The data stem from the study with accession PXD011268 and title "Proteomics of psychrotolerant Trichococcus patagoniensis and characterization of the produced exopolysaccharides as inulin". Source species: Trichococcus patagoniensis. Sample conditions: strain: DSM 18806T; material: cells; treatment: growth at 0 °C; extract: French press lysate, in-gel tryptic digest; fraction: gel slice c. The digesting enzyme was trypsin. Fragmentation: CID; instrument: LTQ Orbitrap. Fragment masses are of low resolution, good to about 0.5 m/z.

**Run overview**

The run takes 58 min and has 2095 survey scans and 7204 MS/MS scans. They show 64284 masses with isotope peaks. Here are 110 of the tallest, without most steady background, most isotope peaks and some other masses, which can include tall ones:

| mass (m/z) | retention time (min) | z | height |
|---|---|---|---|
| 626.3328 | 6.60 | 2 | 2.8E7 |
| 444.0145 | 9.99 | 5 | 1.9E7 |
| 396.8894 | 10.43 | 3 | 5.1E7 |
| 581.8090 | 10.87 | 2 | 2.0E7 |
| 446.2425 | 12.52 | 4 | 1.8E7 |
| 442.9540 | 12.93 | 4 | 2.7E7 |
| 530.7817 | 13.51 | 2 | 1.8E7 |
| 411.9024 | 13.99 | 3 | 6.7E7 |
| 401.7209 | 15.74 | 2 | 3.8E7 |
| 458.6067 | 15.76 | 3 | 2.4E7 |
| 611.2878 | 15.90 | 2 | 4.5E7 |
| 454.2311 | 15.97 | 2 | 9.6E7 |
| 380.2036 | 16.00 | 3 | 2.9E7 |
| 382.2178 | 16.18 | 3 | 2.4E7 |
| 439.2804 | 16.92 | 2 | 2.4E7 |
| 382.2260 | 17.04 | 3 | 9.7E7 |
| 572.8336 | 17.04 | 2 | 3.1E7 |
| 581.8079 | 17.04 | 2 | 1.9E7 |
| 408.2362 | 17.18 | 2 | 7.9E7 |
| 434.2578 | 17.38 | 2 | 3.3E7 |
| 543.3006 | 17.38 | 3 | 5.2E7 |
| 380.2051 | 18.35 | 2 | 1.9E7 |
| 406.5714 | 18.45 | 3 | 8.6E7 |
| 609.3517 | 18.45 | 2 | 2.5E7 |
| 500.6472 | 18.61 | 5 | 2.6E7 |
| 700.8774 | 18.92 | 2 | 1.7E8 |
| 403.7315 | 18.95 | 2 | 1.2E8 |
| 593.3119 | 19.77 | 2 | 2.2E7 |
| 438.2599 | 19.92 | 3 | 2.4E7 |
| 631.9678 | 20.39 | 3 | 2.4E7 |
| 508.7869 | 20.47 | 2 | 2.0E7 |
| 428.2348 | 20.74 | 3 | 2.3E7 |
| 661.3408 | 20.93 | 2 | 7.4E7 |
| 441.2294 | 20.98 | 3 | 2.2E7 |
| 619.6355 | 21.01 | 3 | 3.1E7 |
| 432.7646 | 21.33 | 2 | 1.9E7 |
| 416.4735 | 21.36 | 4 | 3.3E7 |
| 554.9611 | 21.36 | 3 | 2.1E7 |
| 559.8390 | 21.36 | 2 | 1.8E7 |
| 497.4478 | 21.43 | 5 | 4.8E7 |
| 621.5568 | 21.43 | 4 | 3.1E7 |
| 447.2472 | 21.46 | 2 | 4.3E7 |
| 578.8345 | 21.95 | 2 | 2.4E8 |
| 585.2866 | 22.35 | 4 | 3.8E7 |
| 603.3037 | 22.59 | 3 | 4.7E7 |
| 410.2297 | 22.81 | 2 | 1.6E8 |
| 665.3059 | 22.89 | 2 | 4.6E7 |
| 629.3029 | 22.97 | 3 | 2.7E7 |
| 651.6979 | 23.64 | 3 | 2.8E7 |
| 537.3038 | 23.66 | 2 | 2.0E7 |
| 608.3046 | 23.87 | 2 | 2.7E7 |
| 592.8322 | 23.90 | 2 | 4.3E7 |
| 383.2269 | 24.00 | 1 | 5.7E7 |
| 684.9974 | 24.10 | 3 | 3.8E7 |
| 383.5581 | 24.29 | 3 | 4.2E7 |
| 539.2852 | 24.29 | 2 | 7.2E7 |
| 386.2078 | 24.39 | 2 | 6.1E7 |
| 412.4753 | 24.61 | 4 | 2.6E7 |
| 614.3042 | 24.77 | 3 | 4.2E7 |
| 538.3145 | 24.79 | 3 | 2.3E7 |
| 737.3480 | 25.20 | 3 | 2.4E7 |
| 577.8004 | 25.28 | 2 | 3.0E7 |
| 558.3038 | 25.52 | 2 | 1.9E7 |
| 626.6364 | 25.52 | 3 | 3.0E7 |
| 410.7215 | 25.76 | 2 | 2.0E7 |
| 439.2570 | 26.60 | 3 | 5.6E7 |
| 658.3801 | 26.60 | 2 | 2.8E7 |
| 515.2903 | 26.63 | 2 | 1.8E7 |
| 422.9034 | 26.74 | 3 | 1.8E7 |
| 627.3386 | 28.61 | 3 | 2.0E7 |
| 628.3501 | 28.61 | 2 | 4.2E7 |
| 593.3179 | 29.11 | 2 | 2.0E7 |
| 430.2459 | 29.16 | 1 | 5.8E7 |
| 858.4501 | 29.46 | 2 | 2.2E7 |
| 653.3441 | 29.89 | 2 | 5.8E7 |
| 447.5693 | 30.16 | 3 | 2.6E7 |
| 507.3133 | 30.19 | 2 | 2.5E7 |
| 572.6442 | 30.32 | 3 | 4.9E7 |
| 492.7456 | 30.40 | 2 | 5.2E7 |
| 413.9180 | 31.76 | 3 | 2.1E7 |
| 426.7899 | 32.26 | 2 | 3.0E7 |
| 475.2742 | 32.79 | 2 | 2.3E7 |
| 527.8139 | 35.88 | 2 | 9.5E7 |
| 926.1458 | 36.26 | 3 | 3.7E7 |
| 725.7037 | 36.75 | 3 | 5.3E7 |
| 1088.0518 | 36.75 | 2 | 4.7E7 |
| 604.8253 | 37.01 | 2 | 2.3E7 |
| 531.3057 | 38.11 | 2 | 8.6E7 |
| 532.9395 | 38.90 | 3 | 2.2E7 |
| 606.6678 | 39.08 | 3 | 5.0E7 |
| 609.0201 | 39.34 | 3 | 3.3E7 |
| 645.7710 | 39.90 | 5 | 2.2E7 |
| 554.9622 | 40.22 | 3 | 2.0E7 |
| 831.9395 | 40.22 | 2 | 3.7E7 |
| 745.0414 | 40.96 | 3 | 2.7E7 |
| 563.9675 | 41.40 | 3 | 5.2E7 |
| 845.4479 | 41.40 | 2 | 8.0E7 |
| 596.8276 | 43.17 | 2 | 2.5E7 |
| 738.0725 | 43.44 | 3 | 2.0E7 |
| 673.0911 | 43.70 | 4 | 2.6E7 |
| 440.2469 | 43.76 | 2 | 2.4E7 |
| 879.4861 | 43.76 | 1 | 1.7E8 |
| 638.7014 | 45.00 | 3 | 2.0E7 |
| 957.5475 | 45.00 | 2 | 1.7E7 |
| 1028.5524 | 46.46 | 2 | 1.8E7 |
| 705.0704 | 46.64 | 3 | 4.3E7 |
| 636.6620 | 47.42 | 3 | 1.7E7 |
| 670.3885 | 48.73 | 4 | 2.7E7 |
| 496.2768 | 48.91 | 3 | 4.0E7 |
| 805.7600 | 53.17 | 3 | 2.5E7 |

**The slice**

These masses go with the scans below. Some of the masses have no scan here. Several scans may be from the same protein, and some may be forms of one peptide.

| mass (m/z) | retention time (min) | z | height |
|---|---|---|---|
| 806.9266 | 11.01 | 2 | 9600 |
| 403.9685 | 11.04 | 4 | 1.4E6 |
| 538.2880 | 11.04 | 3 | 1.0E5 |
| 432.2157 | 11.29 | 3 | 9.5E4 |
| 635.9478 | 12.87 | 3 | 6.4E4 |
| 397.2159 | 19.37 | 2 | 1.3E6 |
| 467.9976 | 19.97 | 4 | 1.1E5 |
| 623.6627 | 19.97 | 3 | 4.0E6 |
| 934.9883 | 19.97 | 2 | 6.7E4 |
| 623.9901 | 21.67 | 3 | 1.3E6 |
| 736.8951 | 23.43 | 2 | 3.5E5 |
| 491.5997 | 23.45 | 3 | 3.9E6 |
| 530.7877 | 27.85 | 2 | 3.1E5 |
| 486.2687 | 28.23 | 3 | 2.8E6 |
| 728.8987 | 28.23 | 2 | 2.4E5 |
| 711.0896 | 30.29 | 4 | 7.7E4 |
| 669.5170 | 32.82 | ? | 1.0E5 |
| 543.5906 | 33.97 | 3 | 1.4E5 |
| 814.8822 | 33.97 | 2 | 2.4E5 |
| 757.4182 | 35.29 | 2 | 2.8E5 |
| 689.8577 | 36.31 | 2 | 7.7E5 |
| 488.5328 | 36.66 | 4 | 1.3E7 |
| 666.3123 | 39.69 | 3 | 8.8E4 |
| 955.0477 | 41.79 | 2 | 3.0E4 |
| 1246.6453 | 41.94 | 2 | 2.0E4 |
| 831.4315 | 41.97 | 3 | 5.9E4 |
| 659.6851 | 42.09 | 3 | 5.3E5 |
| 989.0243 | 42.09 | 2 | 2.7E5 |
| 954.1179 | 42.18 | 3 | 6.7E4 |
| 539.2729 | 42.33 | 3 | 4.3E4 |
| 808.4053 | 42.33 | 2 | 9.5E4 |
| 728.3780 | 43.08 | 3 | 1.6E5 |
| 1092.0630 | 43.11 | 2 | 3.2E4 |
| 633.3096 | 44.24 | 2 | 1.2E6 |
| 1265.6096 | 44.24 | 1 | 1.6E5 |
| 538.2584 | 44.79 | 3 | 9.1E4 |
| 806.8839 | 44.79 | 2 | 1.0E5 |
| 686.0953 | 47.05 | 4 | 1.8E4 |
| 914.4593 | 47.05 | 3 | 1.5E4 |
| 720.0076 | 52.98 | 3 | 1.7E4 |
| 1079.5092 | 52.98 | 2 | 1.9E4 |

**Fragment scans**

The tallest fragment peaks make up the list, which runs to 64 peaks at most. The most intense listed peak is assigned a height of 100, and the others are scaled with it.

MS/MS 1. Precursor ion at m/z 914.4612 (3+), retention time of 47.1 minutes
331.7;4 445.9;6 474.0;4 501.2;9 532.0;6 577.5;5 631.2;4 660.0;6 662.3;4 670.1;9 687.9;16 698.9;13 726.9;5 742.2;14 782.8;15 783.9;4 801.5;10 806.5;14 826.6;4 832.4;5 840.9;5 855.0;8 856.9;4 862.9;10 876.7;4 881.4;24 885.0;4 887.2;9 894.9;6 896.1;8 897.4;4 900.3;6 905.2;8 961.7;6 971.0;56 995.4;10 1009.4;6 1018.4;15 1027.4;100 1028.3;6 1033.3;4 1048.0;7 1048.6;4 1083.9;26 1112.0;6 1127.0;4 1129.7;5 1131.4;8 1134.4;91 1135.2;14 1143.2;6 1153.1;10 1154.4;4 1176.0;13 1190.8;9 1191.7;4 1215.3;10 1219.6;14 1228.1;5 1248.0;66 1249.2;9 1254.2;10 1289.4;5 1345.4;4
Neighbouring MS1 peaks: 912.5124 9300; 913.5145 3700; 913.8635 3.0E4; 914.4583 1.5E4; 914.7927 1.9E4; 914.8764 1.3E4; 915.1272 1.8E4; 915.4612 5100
What each peak is: 474.0 is b5, 670.1 is b7-H2O, 687.9 is b7, 698.9 is y12 2+, 742.2 is y13 2+, 806.5 is y14 2+, 840.9 is y6, 862.9 is y15 2+, 881.4 is y24 3+, 894.9 is y7-NH3, 971.0 is y17 2+, 1018.4 is y18-H2O 2+, 1027.4 is y18 2+, 1083.9 is y19 2+, 1134.4 is y20 2+, 1153.1 is y10 or b22 2+, 1190.8 is y21 2+, 1219.6 is y22 2+, 1248.0 is y23 2+, 1345.4 is b13
Call: VFGGLTLLDTLQSQDGIAAM[Oxidation]KEDM[Oxidation]R
Confidence: very high
Runners-up: none found
From: Ribonucleoside-diphosphate reductase subunit beta (C8U37_12322, A0A2T5IBP8)

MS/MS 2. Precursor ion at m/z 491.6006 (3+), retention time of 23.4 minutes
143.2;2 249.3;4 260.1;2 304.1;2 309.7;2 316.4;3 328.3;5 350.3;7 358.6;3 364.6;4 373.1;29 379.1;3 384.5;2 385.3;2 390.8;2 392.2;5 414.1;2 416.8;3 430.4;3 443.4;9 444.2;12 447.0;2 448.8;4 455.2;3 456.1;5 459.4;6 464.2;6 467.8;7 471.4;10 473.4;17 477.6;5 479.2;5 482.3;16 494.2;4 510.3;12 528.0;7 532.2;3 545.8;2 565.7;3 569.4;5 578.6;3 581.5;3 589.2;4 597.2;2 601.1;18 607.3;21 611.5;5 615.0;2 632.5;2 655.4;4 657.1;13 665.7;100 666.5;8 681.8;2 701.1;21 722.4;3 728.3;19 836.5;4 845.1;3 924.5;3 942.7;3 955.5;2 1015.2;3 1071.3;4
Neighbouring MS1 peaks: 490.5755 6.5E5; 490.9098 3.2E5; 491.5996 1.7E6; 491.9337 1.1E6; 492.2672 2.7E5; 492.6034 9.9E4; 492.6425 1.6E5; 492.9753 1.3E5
What each peak is: 143.2 is b2, 373.1 is b7 2+, 444.2 is y11 3+, 471.4 is y8 2+, 528.0 is y9 2+, 532.2 is b5, 589.2 is b6, 601.1 is y10 2+, 607.3 is b11 2+, 657.1 is y11-H2O 2+, 665.7 is y11 2+, 701.1 is y12 2+, 728.3 is y6, 955.5 is b9
Call: AAEM[Oxidation]LGRPIEELK
Confidence: very high
Runners-up: none found
From: Acetate kinase (ackA, A0A2T5IR71)

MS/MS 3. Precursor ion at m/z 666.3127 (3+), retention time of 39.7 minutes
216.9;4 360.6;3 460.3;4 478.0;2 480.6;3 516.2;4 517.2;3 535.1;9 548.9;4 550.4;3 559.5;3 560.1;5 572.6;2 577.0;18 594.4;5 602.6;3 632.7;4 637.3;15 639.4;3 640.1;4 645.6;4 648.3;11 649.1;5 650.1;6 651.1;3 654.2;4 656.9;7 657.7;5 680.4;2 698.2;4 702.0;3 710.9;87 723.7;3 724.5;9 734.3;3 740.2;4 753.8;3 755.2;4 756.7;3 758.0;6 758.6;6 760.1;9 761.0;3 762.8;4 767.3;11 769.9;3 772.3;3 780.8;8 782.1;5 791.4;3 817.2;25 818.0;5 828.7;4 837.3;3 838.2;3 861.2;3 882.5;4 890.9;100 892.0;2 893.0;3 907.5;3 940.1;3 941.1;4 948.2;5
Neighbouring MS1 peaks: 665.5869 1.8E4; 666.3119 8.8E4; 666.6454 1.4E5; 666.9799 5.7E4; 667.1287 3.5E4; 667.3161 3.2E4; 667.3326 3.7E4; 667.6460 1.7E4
What each peak is: 216.9 is b2, 478.0 is b4, 535.1 is y9 2+, 577.0 is b5, 637.3 is y11 2+, 698.2 is y6, 710.9 is y12 2+, 760.1 is y13 2+, 817.2 is y14 2+ or b14 2+, 890.9 is y15 2+, 941.1 is y8
Call: TDFNVFGFKNEDM[Oxidation]AFAK
Confidence: very high
Runners-up: none found
From: ATP-grasp domain-containing protein (C8U37_10443, A0A2T5INJ6)

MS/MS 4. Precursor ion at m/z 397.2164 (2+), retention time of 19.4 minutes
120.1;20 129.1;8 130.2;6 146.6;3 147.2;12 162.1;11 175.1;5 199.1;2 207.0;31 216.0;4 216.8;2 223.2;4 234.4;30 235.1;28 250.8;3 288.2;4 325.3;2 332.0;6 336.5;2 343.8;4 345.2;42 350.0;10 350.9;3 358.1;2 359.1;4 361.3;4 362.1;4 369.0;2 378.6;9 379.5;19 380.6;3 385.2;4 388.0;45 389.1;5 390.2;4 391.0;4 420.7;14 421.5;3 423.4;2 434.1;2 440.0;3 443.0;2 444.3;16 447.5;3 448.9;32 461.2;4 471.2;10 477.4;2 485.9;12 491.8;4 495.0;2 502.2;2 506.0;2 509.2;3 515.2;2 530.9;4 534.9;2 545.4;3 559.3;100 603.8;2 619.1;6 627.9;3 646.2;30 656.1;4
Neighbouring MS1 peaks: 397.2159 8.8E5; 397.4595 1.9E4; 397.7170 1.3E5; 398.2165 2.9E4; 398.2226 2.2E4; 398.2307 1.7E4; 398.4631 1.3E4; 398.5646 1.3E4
What each peak is: 175.1 is y1, 207.0 is a2, 235.1 is b2, 288.2 is y2, 332.0 is b3-H2O, 345.2 is y3, 350.0 is b3, 350.9 is b3 13C, 388.0 is prec-H2O 2+, 444.3 is y4, 448.9 is b4, 559.3 is y5, 646.2 is y6
Call: FSDVGIR
Confidence: very high
Runners-up: none found
From: ATP-grasp domain-containing protein (C8U37_10443, A0A2T5INJ6)

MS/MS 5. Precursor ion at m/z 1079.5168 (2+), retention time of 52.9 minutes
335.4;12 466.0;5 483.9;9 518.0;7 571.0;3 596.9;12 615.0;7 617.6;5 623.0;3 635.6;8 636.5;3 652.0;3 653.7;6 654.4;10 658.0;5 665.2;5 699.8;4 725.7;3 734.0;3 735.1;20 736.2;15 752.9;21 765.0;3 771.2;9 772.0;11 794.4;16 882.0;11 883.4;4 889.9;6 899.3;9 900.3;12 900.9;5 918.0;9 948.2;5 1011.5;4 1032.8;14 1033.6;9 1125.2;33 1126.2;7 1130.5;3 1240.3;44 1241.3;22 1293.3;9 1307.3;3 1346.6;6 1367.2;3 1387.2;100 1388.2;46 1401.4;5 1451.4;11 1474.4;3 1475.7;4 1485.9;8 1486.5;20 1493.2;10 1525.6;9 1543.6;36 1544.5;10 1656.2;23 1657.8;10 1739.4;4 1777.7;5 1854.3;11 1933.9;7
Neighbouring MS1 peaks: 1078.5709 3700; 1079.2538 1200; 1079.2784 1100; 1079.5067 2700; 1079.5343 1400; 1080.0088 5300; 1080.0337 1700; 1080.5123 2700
What each peak is: 483.9 is b5-H2O, 615.0 is b6, 654.4 is b7-H2O, 665.2 is y5, 771.2 is b8, 772.0 is y13 2+, 794.4 is y6, 900.3 is b9-H2O, 1125.2 is y9, 1126.2 is y9 13C, 1130.5 is b11, 1240.3 is y10, 1241.3 is y10 13C, 1346.6 is b13-H2O, 1387.2 is y11, 1388.2 is y11 13C, 1475.7 is b14-H2O, 1486.5 is y12, 1525.6 is y13-H2O, 1543.6 is y13, 1544.5 is y13 13C
Call: TTVSLLGVFDPYAEDMDER
Confidence: very high
Runners-up: none found
From: Citrate synthase (C8U37_101224, A0A2T5IRC6)

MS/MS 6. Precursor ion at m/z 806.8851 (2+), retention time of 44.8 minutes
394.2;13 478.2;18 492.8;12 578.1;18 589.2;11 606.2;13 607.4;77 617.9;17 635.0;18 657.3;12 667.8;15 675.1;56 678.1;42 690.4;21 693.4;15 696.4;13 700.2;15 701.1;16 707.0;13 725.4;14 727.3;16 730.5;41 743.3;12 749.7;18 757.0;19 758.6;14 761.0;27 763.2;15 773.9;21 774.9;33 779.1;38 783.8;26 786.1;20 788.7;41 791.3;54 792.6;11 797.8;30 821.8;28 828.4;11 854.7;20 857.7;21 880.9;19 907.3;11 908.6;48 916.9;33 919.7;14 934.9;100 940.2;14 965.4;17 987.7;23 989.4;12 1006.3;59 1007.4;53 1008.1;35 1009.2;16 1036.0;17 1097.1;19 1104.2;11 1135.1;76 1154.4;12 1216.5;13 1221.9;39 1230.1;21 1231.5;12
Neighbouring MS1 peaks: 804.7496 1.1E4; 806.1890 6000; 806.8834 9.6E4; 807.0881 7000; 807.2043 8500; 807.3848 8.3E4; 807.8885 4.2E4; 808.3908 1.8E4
What each peak is: 478.2 is y4, 578.1 is a5, 606.2 is b5, 607.4 is y5, 675.1 is b6-H2O, 678.1 is y6, 693.4 is b6, 791.3 is y7, 797.8 is prec-H2O 2+, 1006.3 is b9, 1007.4 is y9
Call: VFDMLSEIAESDTR
Confidence: very high
Runners-up: none found
From: Citrate synthase (C8U37_101224, A0A2T5IRC6)

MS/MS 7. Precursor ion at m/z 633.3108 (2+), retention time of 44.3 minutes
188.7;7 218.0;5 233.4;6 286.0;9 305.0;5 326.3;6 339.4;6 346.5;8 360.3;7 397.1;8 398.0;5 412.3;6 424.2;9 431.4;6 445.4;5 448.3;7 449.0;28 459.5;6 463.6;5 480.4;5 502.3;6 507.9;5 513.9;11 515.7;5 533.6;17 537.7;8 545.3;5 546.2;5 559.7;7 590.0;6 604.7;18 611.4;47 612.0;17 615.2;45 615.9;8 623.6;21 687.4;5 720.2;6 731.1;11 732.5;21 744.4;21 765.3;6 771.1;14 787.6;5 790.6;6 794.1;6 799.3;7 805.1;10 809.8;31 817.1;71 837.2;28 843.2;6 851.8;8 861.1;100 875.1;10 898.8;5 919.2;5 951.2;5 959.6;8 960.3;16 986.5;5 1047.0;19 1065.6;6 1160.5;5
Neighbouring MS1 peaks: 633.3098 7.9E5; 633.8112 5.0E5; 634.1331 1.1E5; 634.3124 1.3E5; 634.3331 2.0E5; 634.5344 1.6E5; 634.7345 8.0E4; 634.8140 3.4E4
What each peak is: 286.0 is b3, 449.0 is b4, 546.2 is b5, 720.2 is y6, 799.3 is y7-H2O, 817.1 is y7, 843.2 is b7-H2O, 861.1 is b7, 960.3 is b8
Call: TSPYPWEVSSL
Confidence: very high
Runners-up: none found
From: G3E family GTPase (C8U37_10210, A0A2T5IQ05)

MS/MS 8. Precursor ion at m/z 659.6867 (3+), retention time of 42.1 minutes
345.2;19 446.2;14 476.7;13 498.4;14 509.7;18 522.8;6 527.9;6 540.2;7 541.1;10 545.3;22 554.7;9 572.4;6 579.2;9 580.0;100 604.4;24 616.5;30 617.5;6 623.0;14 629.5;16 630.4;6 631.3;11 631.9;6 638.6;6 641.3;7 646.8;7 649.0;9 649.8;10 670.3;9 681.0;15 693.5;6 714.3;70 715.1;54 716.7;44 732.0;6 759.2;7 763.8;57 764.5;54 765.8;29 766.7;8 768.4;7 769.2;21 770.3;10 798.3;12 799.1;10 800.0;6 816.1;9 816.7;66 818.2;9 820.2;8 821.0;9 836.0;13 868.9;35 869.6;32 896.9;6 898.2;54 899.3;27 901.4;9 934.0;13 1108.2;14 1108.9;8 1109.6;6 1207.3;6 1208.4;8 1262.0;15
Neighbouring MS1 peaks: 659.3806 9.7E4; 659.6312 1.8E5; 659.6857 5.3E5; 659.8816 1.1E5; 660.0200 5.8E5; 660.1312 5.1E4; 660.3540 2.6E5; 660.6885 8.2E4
What each peak is: 345.2 is y3, 446.2 is y4, 545.3 is y5, 580.0 is y11 2+, 604.4 is b6, 616.5 is y6, 617.5 is y6 13C, 623.0 is b12-H2O 2+, 631.9 is b12 2+, 716.7 is b14 2+, 816.7 is b16 2+, 896.9 is y17 2+
Call: LAFGTNDVTLDDVAVTGIR
Confidence: very high
Runners-up: none found
From: Homoserine dehydrogenase (C8U37_10196, A0A2T5IR10)

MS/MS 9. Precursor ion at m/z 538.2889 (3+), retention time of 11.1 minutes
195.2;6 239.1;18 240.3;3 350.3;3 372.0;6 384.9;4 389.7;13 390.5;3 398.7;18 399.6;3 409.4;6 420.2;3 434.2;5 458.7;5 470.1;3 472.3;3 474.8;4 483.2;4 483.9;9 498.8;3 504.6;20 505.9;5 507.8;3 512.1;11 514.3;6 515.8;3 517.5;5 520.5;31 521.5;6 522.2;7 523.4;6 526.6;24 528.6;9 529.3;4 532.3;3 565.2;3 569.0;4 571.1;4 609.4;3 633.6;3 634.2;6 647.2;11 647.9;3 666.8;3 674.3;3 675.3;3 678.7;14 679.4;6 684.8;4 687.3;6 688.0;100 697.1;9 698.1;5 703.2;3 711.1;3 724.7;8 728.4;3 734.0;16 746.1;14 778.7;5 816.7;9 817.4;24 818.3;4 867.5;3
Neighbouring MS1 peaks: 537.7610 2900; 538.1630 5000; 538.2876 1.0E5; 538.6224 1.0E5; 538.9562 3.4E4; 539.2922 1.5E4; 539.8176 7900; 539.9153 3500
What each peak is: 239.1 is b2, 389.7 is b8-H2O 2+, 398.7 is b8 2+, 504.6 is y14 3+, 569.0 is b6, 647.2 is y5, 678.7 is y13-H2O 2+, 688.0 is y13 2+, 697.1 is b7, 698.1 is b7 13C, 724.7 is b14-H2O 2+, 734.0 is b14 2+, 746.1 is y6, 817.4 is y7, 818.3 is y7 13C
Call: THGSADKVAVYHTVK
Confidence: very high
Runners-up: none found
From: Phosphate acyltransferase (plsX, A0A2T5IAE9)

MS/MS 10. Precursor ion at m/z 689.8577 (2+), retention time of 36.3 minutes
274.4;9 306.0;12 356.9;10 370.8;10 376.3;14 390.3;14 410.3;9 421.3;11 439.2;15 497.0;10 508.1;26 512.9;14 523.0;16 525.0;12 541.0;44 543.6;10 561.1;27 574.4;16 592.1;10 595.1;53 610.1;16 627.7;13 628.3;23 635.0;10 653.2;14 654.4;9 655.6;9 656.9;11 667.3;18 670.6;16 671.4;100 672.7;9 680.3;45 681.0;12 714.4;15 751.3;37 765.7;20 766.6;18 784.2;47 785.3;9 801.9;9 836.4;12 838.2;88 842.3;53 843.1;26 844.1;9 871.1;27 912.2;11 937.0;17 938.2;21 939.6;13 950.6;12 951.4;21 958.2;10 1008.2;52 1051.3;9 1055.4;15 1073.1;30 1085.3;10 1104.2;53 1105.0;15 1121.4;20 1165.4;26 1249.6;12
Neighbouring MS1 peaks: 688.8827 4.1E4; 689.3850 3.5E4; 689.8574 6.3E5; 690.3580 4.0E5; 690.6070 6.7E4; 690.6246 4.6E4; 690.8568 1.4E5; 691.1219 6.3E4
What each peak is: 306.0 is y2, 376.3 is y7 2+, 421.3 is y3, 508.1 is y4, 541.0 is b6, 595.1 is y5, 610.1 is b7-H2O, 628.3 is b7, 667.3 is b8-H2O, 681.0 is prec-H2O 2+, 751.3 is y7, 784.2 is b9, 785.3 is b9 13C, 838.2 is y8, 951.4 is y9, 958.2 is b11, 1008.2 is y10, 1055.4 is b12-H2O, 1121.4 is y11
Call: SGLLGLSGVSSDMR
Confidence: very high
Runners-up: none found
From: Acetate kinase (ackA, A0A2T5IR71)

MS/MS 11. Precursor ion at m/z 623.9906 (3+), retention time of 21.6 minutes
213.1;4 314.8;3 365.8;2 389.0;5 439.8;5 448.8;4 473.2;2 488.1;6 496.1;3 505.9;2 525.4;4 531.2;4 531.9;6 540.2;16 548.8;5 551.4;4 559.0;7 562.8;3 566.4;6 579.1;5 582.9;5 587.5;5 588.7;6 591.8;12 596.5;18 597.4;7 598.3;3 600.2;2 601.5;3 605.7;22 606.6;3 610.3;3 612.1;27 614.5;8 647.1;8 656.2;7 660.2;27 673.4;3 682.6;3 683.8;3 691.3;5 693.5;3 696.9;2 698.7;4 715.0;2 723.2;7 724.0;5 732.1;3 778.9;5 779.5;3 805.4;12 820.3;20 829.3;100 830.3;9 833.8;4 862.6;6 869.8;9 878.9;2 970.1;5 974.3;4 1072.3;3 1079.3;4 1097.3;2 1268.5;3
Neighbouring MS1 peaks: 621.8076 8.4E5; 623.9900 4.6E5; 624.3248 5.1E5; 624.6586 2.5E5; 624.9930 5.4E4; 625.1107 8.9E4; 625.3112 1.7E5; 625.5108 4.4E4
What each peak is: 213.1 is b2, 389.0 is y4, 488.1 is y5, 540.2 is b11-H2O 2+, 559.0 is y6, 596.5 is b12-H2O 2+, 605.7 is b12 2+, 656.2 is b13 2+, 660.2 is y7, 778.9 is y16 2+, 805.4 is b16 2+, 820.3 is y17-H2O 2+, 829.3 is y17 2+, 833.8 is b17 2+, 869.8 is y18-H2O 2+, 878.9 is y18 2+, 974.3 is y11, 1097.3 is b11
Call: IVTC[Carbamidomethyl]HIGN[Deamidated]GGSITAVQGGK
Confidence: high
Runners-up: none found
From: Acetate kinase (ackA, A0A2T5IR71)

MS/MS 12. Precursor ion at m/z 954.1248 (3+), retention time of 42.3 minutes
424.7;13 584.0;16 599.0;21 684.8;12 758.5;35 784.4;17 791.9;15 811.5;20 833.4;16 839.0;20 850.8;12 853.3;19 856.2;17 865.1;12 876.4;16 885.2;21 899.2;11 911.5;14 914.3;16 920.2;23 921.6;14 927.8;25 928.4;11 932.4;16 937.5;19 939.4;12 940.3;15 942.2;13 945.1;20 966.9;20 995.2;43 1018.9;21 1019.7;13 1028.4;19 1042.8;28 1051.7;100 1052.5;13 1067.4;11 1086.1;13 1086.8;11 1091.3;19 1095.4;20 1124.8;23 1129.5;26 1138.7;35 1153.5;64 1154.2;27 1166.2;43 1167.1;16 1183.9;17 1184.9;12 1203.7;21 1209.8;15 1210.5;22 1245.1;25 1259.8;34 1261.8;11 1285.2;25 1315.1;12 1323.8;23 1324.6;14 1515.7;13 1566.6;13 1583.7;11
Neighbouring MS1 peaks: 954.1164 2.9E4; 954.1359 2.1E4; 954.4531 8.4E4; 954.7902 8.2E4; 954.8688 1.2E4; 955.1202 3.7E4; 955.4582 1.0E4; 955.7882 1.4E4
What each peak is: 758.5 is y6, 833.4 is b7, 839.0 is y14 2+, 911.5 is y8-NH3 or y23 3+, 928.4 is y8, 966.9 is b16 2+, 995.2 is b17 2+, 1051.7 is b18 2+, 1067.4 is b9-H2O, 1095.4 is b19 2+, 1138.7 is b20 2+, 1203.7 is b21-H2O 2+ or y10-NH3, 1245.1 is y21 2+
Call: ELELGYQDHVPETEEYGISSFVYR
Confidence: high
Runners-up: none found
From: G3E family GTPase (C8U37_10210, A0A2T5IQ05)

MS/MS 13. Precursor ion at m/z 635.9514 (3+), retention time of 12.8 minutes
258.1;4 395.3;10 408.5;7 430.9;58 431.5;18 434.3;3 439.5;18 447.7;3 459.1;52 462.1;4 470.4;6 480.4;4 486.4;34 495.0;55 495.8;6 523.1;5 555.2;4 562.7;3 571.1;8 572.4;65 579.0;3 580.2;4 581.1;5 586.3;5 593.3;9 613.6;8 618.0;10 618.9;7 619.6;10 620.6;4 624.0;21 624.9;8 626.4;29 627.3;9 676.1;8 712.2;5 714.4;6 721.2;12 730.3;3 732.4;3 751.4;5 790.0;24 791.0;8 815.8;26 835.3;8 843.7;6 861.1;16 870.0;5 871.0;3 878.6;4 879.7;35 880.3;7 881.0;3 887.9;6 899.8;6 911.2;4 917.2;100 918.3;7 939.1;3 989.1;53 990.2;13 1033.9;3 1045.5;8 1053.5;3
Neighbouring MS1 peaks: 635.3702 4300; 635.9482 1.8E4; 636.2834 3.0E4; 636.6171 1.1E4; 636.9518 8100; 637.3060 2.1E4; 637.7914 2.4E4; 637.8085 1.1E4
What each peak is: 395.3 is b6 2+, 430.9 is b7 2+, 459.1 is y8 2+, 495.0 is b8 2+, 523.1 is y9 2+, 593.3 is b10 2+, 676.1 is b5, 721.2 is y6, 751.4 is b13 2+, 790.0 is b6, 791.0 is b6 13C, 815.8 is b14 2+, 861.1 is b7, 879.7 is b15 2+, 917.2 is y8, 918.3 is y8 13C, 989.1 is b8, 990.2 is b8 13C, 1045.5 is y9
Call: HFDEM[Oxidation]NAQPVSKTEQE
Confidence: very high
Runners-up: none found
From: Phosphate acyltransferase (plsX, A0A2T5IAE9)

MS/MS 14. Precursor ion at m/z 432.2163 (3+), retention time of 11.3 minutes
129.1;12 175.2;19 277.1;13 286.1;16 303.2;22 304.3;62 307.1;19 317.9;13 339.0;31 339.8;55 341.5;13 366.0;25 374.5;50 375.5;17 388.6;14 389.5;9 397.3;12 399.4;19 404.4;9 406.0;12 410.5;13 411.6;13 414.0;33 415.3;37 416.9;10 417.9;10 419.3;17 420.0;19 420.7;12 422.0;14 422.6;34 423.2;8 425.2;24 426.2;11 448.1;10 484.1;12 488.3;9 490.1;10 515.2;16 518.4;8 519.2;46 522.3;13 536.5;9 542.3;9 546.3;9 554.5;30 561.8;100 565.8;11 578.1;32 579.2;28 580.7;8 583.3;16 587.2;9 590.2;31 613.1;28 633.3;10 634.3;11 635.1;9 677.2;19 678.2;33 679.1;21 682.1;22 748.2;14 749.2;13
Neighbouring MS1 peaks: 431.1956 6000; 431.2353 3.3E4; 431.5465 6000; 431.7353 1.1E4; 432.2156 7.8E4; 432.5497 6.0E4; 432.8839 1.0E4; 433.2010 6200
What each peak is: 307.1 is b6 2+, 341.5 is y6 2+, 388.6 is b7 2+, 406.0 is y7 2+, 415.3 is b8-H2O 2+, 448.1 is y4, 484.1 is b5, 519.2 is y5, 546.3 is b10 2+, 613.1 is b6, 682.1 is y6
Call: KALGNEYAEDGK
Confidence: moderate
Runners-up: none found
From: Phosphate acyltransferase (plsX, A0A2T5IAE9), if the peptide is right

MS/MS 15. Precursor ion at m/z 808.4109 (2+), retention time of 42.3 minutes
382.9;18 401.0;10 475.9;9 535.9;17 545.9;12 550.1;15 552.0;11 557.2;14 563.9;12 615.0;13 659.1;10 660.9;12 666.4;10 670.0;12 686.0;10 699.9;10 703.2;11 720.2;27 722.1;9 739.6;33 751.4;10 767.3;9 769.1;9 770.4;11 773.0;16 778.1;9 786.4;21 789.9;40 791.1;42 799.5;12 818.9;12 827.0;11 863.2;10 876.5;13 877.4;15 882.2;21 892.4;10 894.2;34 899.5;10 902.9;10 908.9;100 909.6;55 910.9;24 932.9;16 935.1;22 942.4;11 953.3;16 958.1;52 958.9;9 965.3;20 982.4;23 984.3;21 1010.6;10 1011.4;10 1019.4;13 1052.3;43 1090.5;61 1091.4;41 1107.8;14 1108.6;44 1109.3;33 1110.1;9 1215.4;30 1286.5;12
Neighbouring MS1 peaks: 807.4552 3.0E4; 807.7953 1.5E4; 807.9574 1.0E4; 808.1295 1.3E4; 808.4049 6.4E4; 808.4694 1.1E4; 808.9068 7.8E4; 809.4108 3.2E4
What each peak is: 382.9 is b4-H2O, 401.0 is b4, 550.1 is y4, 703.2 is y6-NH3, 720.2 is y6, 722.1 is b7, 791.1 is b8-H2O, 799.5 is prec-H2O 2+, 894.2 is y8, 935.1 is b10-H2O, 953.3 is b10, 965.3 is y9, 1052.3 is y10, 1215.4 is y11, 1286.5 is y12
Call: ESLAYSASSGLDFLR
Confidence: very high
Runners-up: none found
From: Putative Zn-dependent peptidase (C8U37_10732, A0A2T5ILG3)

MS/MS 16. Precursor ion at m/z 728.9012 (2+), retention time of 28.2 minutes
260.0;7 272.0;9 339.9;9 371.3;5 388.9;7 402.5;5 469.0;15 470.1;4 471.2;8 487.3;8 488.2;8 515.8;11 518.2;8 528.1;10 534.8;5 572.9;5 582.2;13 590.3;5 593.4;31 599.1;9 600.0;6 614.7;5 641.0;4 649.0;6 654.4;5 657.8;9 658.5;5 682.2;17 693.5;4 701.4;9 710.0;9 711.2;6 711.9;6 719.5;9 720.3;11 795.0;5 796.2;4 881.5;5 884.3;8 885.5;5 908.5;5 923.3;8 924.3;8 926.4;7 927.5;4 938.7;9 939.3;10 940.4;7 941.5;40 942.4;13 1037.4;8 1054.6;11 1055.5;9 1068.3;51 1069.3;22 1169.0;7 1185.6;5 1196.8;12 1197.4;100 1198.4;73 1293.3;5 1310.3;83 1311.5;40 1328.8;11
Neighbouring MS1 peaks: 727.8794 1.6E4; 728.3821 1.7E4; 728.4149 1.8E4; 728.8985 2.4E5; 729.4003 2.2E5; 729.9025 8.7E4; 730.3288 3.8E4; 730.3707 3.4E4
Compared with scan 2, this peptide measures about 15.99 Da lighter. Shared peaks include that scan's y8 2+ and y9 2+. Moved by the same mass, divided by the ion's charge: that scan's b5 to 515.8, b9 to 939.3, b11 2+ to 599.1, y10 2+ to 593.4, y11 2+ to 657.8.
What each peak is: 260.0 is y2, 272.0 is b3, 388.9 is y3, 471.2 is y8 2+, 488.2 is a5, 515.8 is b5, 518.2 is y4, 528.1 is y9 2+, 593.4 is y10 2+, 599.1 is b11 2+, 657.8 is y11 2+, 693.5 is y12 2+, 884.3 is y7, 923.3 is y8-H2O, 924.3 is y8-NH3, 939.3 is b9, 940.4 is b9 13C, 941.5 is y8, 942.4 is y8 13C, 1037.4 is y9-NH3, 1054.6 is y9, 1055.5 is y9 13C, 1068.3 is b10, 1069.3 is b10 13C, 1185.6 is y10, 1197.4 is b11, 1198.4 is b11 13C, 1310.3 is b12, 1311.5 is b12 13C
Call: AAEMLGRPIEELK
Confidence: very high
Runners-up: none found
From: Acetate kinase (ackA, A0A2T5IR71)

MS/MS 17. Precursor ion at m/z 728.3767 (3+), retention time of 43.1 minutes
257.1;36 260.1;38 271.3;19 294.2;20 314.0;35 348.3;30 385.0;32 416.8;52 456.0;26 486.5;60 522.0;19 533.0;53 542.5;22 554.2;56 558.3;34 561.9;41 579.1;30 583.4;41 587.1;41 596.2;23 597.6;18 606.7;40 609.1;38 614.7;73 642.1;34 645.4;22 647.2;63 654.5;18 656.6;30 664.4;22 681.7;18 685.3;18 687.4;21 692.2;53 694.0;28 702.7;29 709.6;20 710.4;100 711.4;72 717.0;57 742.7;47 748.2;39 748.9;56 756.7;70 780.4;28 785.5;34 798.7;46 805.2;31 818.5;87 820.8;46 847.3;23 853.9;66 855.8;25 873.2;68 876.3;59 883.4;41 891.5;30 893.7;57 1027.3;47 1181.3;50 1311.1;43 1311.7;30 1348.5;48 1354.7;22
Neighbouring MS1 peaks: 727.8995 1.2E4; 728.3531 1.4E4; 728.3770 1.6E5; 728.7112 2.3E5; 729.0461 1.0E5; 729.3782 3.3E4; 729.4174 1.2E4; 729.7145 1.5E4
What each peak is: 294.2 is y5 2+, 486.5 is y9 2+, 542.5 is b9 2+, 587.1 is y5, 596.2 is b5, 606.7 is b10 2+, 614.7 is y11 2+, 656.6 is b11 2+, 748.2 is b13 2+, 798.7 is b14 2+, 818.5 is b15-H2O 2+, 1311.7 is b11
Call: FTLYAM[Oxidation]PDQEVLATGIIER
Confidence: high
Runners-up: none found
From: Acetate kinase (ackA, A0A2T5IR71)

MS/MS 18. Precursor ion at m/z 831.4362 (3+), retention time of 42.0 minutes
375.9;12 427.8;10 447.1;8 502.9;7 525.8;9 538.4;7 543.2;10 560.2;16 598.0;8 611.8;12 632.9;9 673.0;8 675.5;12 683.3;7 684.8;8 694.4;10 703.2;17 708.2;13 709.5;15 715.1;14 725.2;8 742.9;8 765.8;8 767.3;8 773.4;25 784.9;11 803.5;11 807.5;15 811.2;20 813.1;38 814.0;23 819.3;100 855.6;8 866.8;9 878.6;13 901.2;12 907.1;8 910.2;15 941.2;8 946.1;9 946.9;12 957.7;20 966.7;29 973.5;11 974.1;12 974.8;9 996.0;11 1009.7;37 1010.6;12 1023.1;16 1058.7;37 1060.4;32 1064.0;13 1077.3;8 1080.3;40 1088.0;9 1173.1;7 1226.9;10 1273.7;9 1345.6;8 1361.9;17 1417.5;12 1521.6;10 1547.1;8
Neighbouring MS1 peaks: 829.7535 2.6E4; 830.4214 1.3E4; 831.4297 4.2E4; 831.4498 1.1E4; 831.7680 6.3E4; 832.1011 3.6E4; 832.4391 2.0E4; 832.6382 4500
What each peak is: 447.1 is y4, 543.2 is y5-NH3, 560.2 is y5, 1058.7 is b20 2+
Call: IVLAQLQDM[Oxidation]QAGDFSDALIAQTK
Confidence: high
Runners-up: none found
From: Putative Zn-dependent peptidase (C8U37_10732, A0A2T5ILG3)

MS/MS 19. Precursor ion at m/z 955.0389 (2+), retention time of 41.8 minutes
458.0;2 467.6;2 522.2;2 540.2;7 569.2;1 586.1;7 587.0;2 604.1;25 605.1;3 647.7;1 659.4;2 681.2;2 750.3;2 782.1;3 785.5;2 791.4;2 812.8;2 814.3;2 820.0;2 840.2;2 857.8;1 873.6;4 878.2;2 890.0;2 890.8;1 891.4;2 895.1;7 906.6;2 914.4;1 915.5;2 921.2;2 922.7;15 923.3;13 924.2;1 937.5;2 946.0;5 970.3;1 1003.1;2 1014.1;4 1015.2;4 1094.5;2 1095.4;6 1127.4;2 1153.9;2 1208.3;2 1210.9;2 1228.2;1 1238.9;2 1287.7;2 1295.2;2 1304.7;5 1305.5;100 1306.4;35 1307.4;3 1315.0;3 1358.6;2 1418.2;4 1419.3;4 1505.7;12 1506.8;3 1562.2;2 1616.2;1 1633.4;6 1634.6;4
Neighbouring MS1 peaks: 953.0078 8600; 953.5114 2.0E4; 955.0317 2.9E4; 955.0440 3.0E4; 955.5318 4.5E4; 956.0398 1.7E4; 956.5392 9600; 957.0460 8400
What each peak is: 586.1 is b5-H2O, 604.1 is b5, 605.1 is b5 13C, 681.2 is y7, 782.1 is y8, 814.3 is b7, 895.1 is y9, 946.0 is prec-H2O 2+, 1095.4 is y11, 1127.4 is b10, 1305.5 is y13, 1306.4 is y13 13C, 1505.7 is y15, 1506.8 is y15 13C
Call: M[Oxidation]KQSIPITVLTGYLGSGK
Confidence: very high
Runners-up: none found
From: G3E family GTPase (C8U37_10210, A0A2T5IQ05)

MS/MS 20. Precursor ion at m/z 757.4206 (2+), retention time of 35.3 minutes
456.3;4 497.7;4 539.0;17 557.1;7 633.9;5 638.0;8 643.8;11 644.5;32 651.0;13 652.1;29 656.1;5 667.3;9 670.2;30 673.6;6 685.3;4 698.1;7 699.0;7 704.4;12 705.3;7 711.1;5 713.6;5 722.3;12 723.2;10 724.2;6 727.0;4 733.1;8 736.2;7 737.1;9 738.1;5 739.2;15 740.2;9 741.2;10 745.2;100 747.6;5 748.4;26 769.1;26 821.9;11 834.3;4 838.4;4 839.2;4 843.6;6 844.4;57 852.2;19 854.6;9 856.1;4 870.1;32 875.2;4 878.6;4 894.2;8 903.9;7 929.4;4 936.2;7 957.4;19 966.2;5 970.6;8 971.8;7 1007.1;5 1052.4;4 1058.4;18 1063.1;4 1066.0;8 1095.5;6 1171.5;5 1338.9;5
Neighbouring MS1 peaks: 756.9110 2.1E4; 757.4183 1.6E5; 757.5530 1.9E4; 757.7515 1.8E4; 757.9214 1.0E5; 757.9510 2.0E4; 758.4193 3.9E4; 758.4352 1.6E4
What each peak is: 456.3 is b5, 539.0 is b6-H2O, 557.1 is b6, 644.5 is y5, 670.2 is b7, 745.2 is y6, 748.4 is prec-H2O 2+, 769.1 is b8, 844.4 is y7, 870.1 is b9, 957.4 is y8, 1058.4 is y9, 1171.5 is y10
Call: TGIALTLVTPNEER
Confidence: high
Runners-up: none found
From: ATP-dependent RNA helicase DbpA (dbpA, A0A2T5IB93)

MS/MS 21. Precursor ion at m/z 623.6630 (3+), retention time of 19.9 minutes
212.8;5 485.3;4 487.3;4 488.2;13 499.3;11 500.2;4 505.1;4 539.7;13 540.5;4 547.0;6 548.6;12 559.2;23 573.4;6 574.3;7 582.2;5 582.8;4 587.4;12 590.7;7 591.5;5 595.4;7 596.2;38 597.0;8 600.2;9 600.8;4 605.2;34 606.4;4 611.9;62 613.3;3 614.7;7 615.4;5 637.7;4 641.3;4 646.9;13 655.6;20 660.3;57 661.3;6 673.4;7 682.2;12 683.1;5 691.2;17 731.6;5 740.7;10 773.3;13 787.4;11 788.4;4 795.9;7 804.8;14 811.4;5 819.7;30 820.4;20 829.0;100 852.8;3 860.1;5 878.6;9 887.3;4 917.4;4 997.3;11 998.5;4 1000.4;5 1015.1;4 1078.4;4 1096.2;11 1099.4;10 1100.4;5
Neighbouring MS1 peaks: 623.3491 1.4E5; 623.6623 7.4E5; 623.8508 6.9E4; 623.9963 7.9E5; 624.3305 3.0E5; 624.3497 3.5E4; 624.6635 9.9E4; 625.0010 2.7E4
Relative to scan 11, the neutral mass is about 0.98 Da lighter. Recurring here: scan 11's b12 2+, y5, y6, y7, y17 2+ and y18 2+.
What each peak is: 488.2 is y5, 505.1 is b10 2+, 539.7 is b11-H2O 2+, 548.6 is b11 2+, 559.2 is y6, 596.2 is b12-H2O 2+, 605.2 is b12 2+, 646.9 is b13-H2O 2+, 655.6 is b13 2+, 660.3 is y7, 661.3 is y7 13C, 682.2 is b14-H2O 2+, 691.2 is b14 2+, 740.7 is b15 2+, 773.3 is y8, 804.8 is b16 2+, 820.4 is y17-NH3 2+ or y17-H2O 2+, 829.0 is y17 2+, 878.6 is y18 2+, 917.4 is y10, 1096.2 is b11
Call: IVTC[Carbamidomethyl]HIGNGGSITAVQGGK
Confidence: very high
Runners-up: none found
From: Acetate kinase (ackA, A0A2T5IR71)

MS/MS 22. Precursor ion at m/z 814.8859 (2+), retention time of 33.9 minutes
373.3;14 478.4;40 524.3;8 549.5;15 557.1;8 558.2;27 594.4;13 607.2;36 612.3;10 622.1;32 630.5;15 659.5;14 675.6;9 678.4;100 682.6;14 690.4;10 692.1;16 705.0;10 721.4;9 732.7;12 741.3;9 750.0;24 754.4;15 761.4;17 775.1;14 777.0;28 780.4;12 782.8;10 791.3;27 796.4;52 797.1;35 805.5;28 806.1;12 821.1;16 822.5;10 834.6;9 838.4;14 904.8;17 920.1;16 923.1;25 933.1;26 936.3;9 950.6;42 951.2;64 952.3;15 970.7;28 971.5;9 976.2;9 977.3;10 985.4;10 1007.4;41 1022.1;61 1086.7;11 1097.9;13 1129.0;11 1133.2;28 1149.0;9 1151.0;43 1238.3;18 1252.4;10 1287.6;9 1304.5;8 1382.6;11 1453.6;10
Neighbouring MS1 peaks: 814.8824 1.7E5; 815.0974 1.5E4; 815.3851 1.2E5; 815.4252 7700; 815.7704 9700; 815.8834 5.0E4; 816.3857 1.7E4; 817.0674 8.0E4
Compared with scan 6, the neutral mass is about 16.00 Da heavier. Recurring here: that scan's y4, y5, y6, y7 and y9. Shifted by that mass: scan 6's b5 to 622.1, b9 to 1022.1.
What each peak is: 478.4 is y4, 607.2 is y5, 622.1 is b5, 678.4 is y6, 791.3 is y7, 838.4 is b7, 920.1 is y8, 933.1 is b8-H2O, 951.2 is b8, 952.3 is b8 13C, 1007.4 is y9, 1022.1 is b9, 1133.2 is b10-H2O, 1238.3 is b11, 1382.6 is y12
Call: VFDM[Oxidation]LSEIAESDTR
Confidence: very high
Runners-up: none found
From: Citrate synthase (C8U37_101224, A0A2T5IRC6)

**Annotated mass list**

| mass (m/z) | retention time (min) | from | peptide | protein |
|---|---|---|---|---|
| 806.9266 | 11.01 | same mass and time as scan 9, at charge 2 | THGSADKVAVYHTVK | plsX |
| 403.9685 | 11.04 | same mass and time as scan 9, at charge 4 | THGSADKVAVYHTVK | plsX |
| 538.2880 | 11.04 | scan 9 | THGSADKVAVYHTVK | plsX |
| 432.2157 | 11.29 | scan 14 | KALGNEYAEDGK (uncertain) | plsX, if the peptide is right |
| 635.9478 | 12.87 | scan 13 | HFDEM[Oxidation]NAQPVSKTEQE | plsX |
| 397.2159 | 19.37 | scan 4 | FSDVGIR | ATP-grasp domain-containing protein (A0A2T5INJ6) |
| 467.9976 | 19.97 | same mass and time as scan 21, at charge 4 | IVTC[Carbamidomethyl]HIGNGGSITAVQGGK | ackA |
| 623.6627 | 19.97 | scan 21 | IVTC[Carbamidomethyl]HIGNGGSITAVQGGK | ackA |
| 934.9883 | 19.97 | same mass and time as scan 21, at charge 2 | IVTC[Carbamidomethyl]HIGNGGSITAVQGGK | ackA |
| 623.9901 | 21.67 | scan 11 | IVTC[Carbamidomethyl]HIGN[Deamidated]GGSITAVQGGK | ackA |
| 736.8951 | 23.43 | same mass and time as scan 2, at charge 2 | AAEM[Oxidation]LGRPIEELK | ackA |
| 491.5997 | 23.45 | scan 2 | AAEM[Oxidation]LGRPIEELK | ackA |
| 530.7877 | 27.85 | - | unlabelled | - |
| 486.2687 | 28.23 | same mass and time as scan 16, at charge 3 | AAEMLGRPIEELK | ackA |
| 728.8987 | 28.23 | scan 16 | AAEMLGRPIEELK | ackA |
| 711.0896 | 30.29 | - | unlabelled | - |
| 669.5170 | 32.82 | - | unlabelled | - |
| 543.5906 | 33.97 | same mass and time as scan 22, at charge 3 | VFDM[Oxidation]LSEIAESDTR | Citrate synthase (A0A2T5IRC6) |
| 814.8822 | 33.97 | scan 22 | VFDM[Oxidation]LSEIAESDTR | Citrate synthase (A0A2T5IRC6) |
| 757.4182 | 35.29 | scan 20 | TGIALTLVTPNEER | dbpA |
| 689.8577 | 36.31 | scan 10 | SGLLGLSGVSSDMR | ackA |
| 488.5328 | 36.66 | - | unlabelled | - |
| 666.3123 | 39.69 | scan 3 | TDFNVFGFKNEDM[Oxidation]AFAK | ATP-grasp domain-containing protein (A0A2T5INJ6) |
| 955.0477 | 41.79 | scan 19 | M[Oxidation]KQSIPITVLTGYLGSGK | G3E family GTPase (A0A2T5IQ05) |
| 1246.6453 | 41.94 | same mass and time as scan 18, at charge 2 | IVLAQLQDM[Oxidation]QAGDFSDALIAQTK | Putative Zn-dependent peptidase (A0A2T5ILG3) |
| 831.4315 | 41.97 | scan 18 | IVLAQLQDM[Oxidation]QAGDFSDALIAQTK | Putative Zn-dependent peptidase (A0A2T5ILG3) |
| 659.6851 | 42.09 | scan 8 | LAFGTNDVTLDDVAVTGIR | Homoserine dehydrogenase (A0A2T5IR10) |
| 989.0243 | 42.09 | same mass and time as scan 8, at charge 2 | LAFGTNDVTLDDVAVTGIR | Homoserine dehydrogenase (A0A2T5IR10) |
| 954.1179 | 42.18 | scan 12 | ELELGYQDHVPETEEYGISSFVYR | G3E family GTPase (A0A2T5IQ05) |
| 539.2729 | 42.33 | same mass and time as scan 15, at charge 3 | ESLAYSASSGLDFLR | Putative Zn-dependent peptidase (A0A2T5ILG3) |
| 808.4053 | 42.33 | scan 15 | ESLAYSASSGLDFLR | Putative Zn-dependent peptidase (A0A2T5ILG3) |
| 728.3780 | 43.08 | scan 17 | FTLYAM[Oxidation]PDQEVLATGIIER | ackA |
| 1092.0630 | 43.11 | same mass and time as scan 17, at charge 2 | FTLYAM[Oxidation]PDQEVLATGIIER | ackA |
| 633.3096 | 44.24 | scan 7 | TSPYPWEVSSL | G3E family GTPase (A0A2T5IQ05) |
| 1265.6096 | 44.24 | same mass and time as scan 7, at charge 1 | TSPYPWEVSSL | G3E family GTPase (A0A2T5IQ05) |
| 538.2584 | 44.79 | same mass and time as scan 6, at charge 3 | VFDMLSEIAESDTR | Citrate synthase (A0A2T5IRC6) |
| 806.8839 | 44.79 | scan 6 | VFDMLSEIAESDTR | Citrate synthase (A0A2T5IRC6) |
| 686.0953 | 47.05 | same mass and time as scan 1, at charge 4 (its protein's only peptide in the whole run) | VFGGLTLLDTLQSQDGIAAM[Oxidation]KEDM[Oxidation]R | Ribonucleoside-diphosphate reductase subunit beta (A0A2T5IBP8) (rests on one peptide) |
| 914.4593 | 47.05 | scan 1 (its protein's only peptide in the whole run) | VFGGLTLLDTLQSQDGIAAM[Oxidation]KEDM[Oxidation]R | Ribonucleoside-diphosphate reductase subunit beta (A0A2T5IBP8) (rests on one peptide) |
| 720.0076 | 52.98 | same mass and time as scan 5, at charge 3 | TTVSLLGVFDPYAEDMDER | Citrate synthase (A0A2T5IRC6) |
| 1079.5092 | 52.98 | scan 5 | TTVSLLGVFDPYAEDMDER | Citrate synthase (A0A2T5IRC6) |

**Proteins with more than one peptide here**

- Scans 2, 10, 11, 16, 17 and 21: 4 peptides of Acetate kinase (ackA, A0A2T5IR71). These scans cover residues 16-34, 190-221 and 272-285 of its 396 residues.
- Scans 3 and 4: 2 peptides of ATP-grasp domain-containing protein (C8U37_10443, A0A2T5INJ6). These scans cover residues 95-111 and 120-126 of its 387 residues.
- Scans 5, 6 and 22: 2 peptides of Citrate synthase (C8U37_101224, A0A2T5IRC6). These scans cover residues 97-115 and 226-239 of its 382 residues.
- Scans 7, 12 and 19: 3 peptides of G3E family GTPase (C8U37_10210, A0A2T5IQ05). These scans cover residues 1-18, 242-265 and 389-399 of its 399 residues.
- Scans 9 and 13: 2 peptides of Phosphate acyltransferase (plsX, A0A2T5IAE9). These scans cover residues 300-314 and 331-346 of its 346 residues. Scan 14 may belong here too.
- Scans 15 and 18: 2 peptides of Putative Zn-dependent peptidase (C8U37_10732, A0A2T5ILG3). These scans cover residues 295-309 and 329-351 of its 422 residues.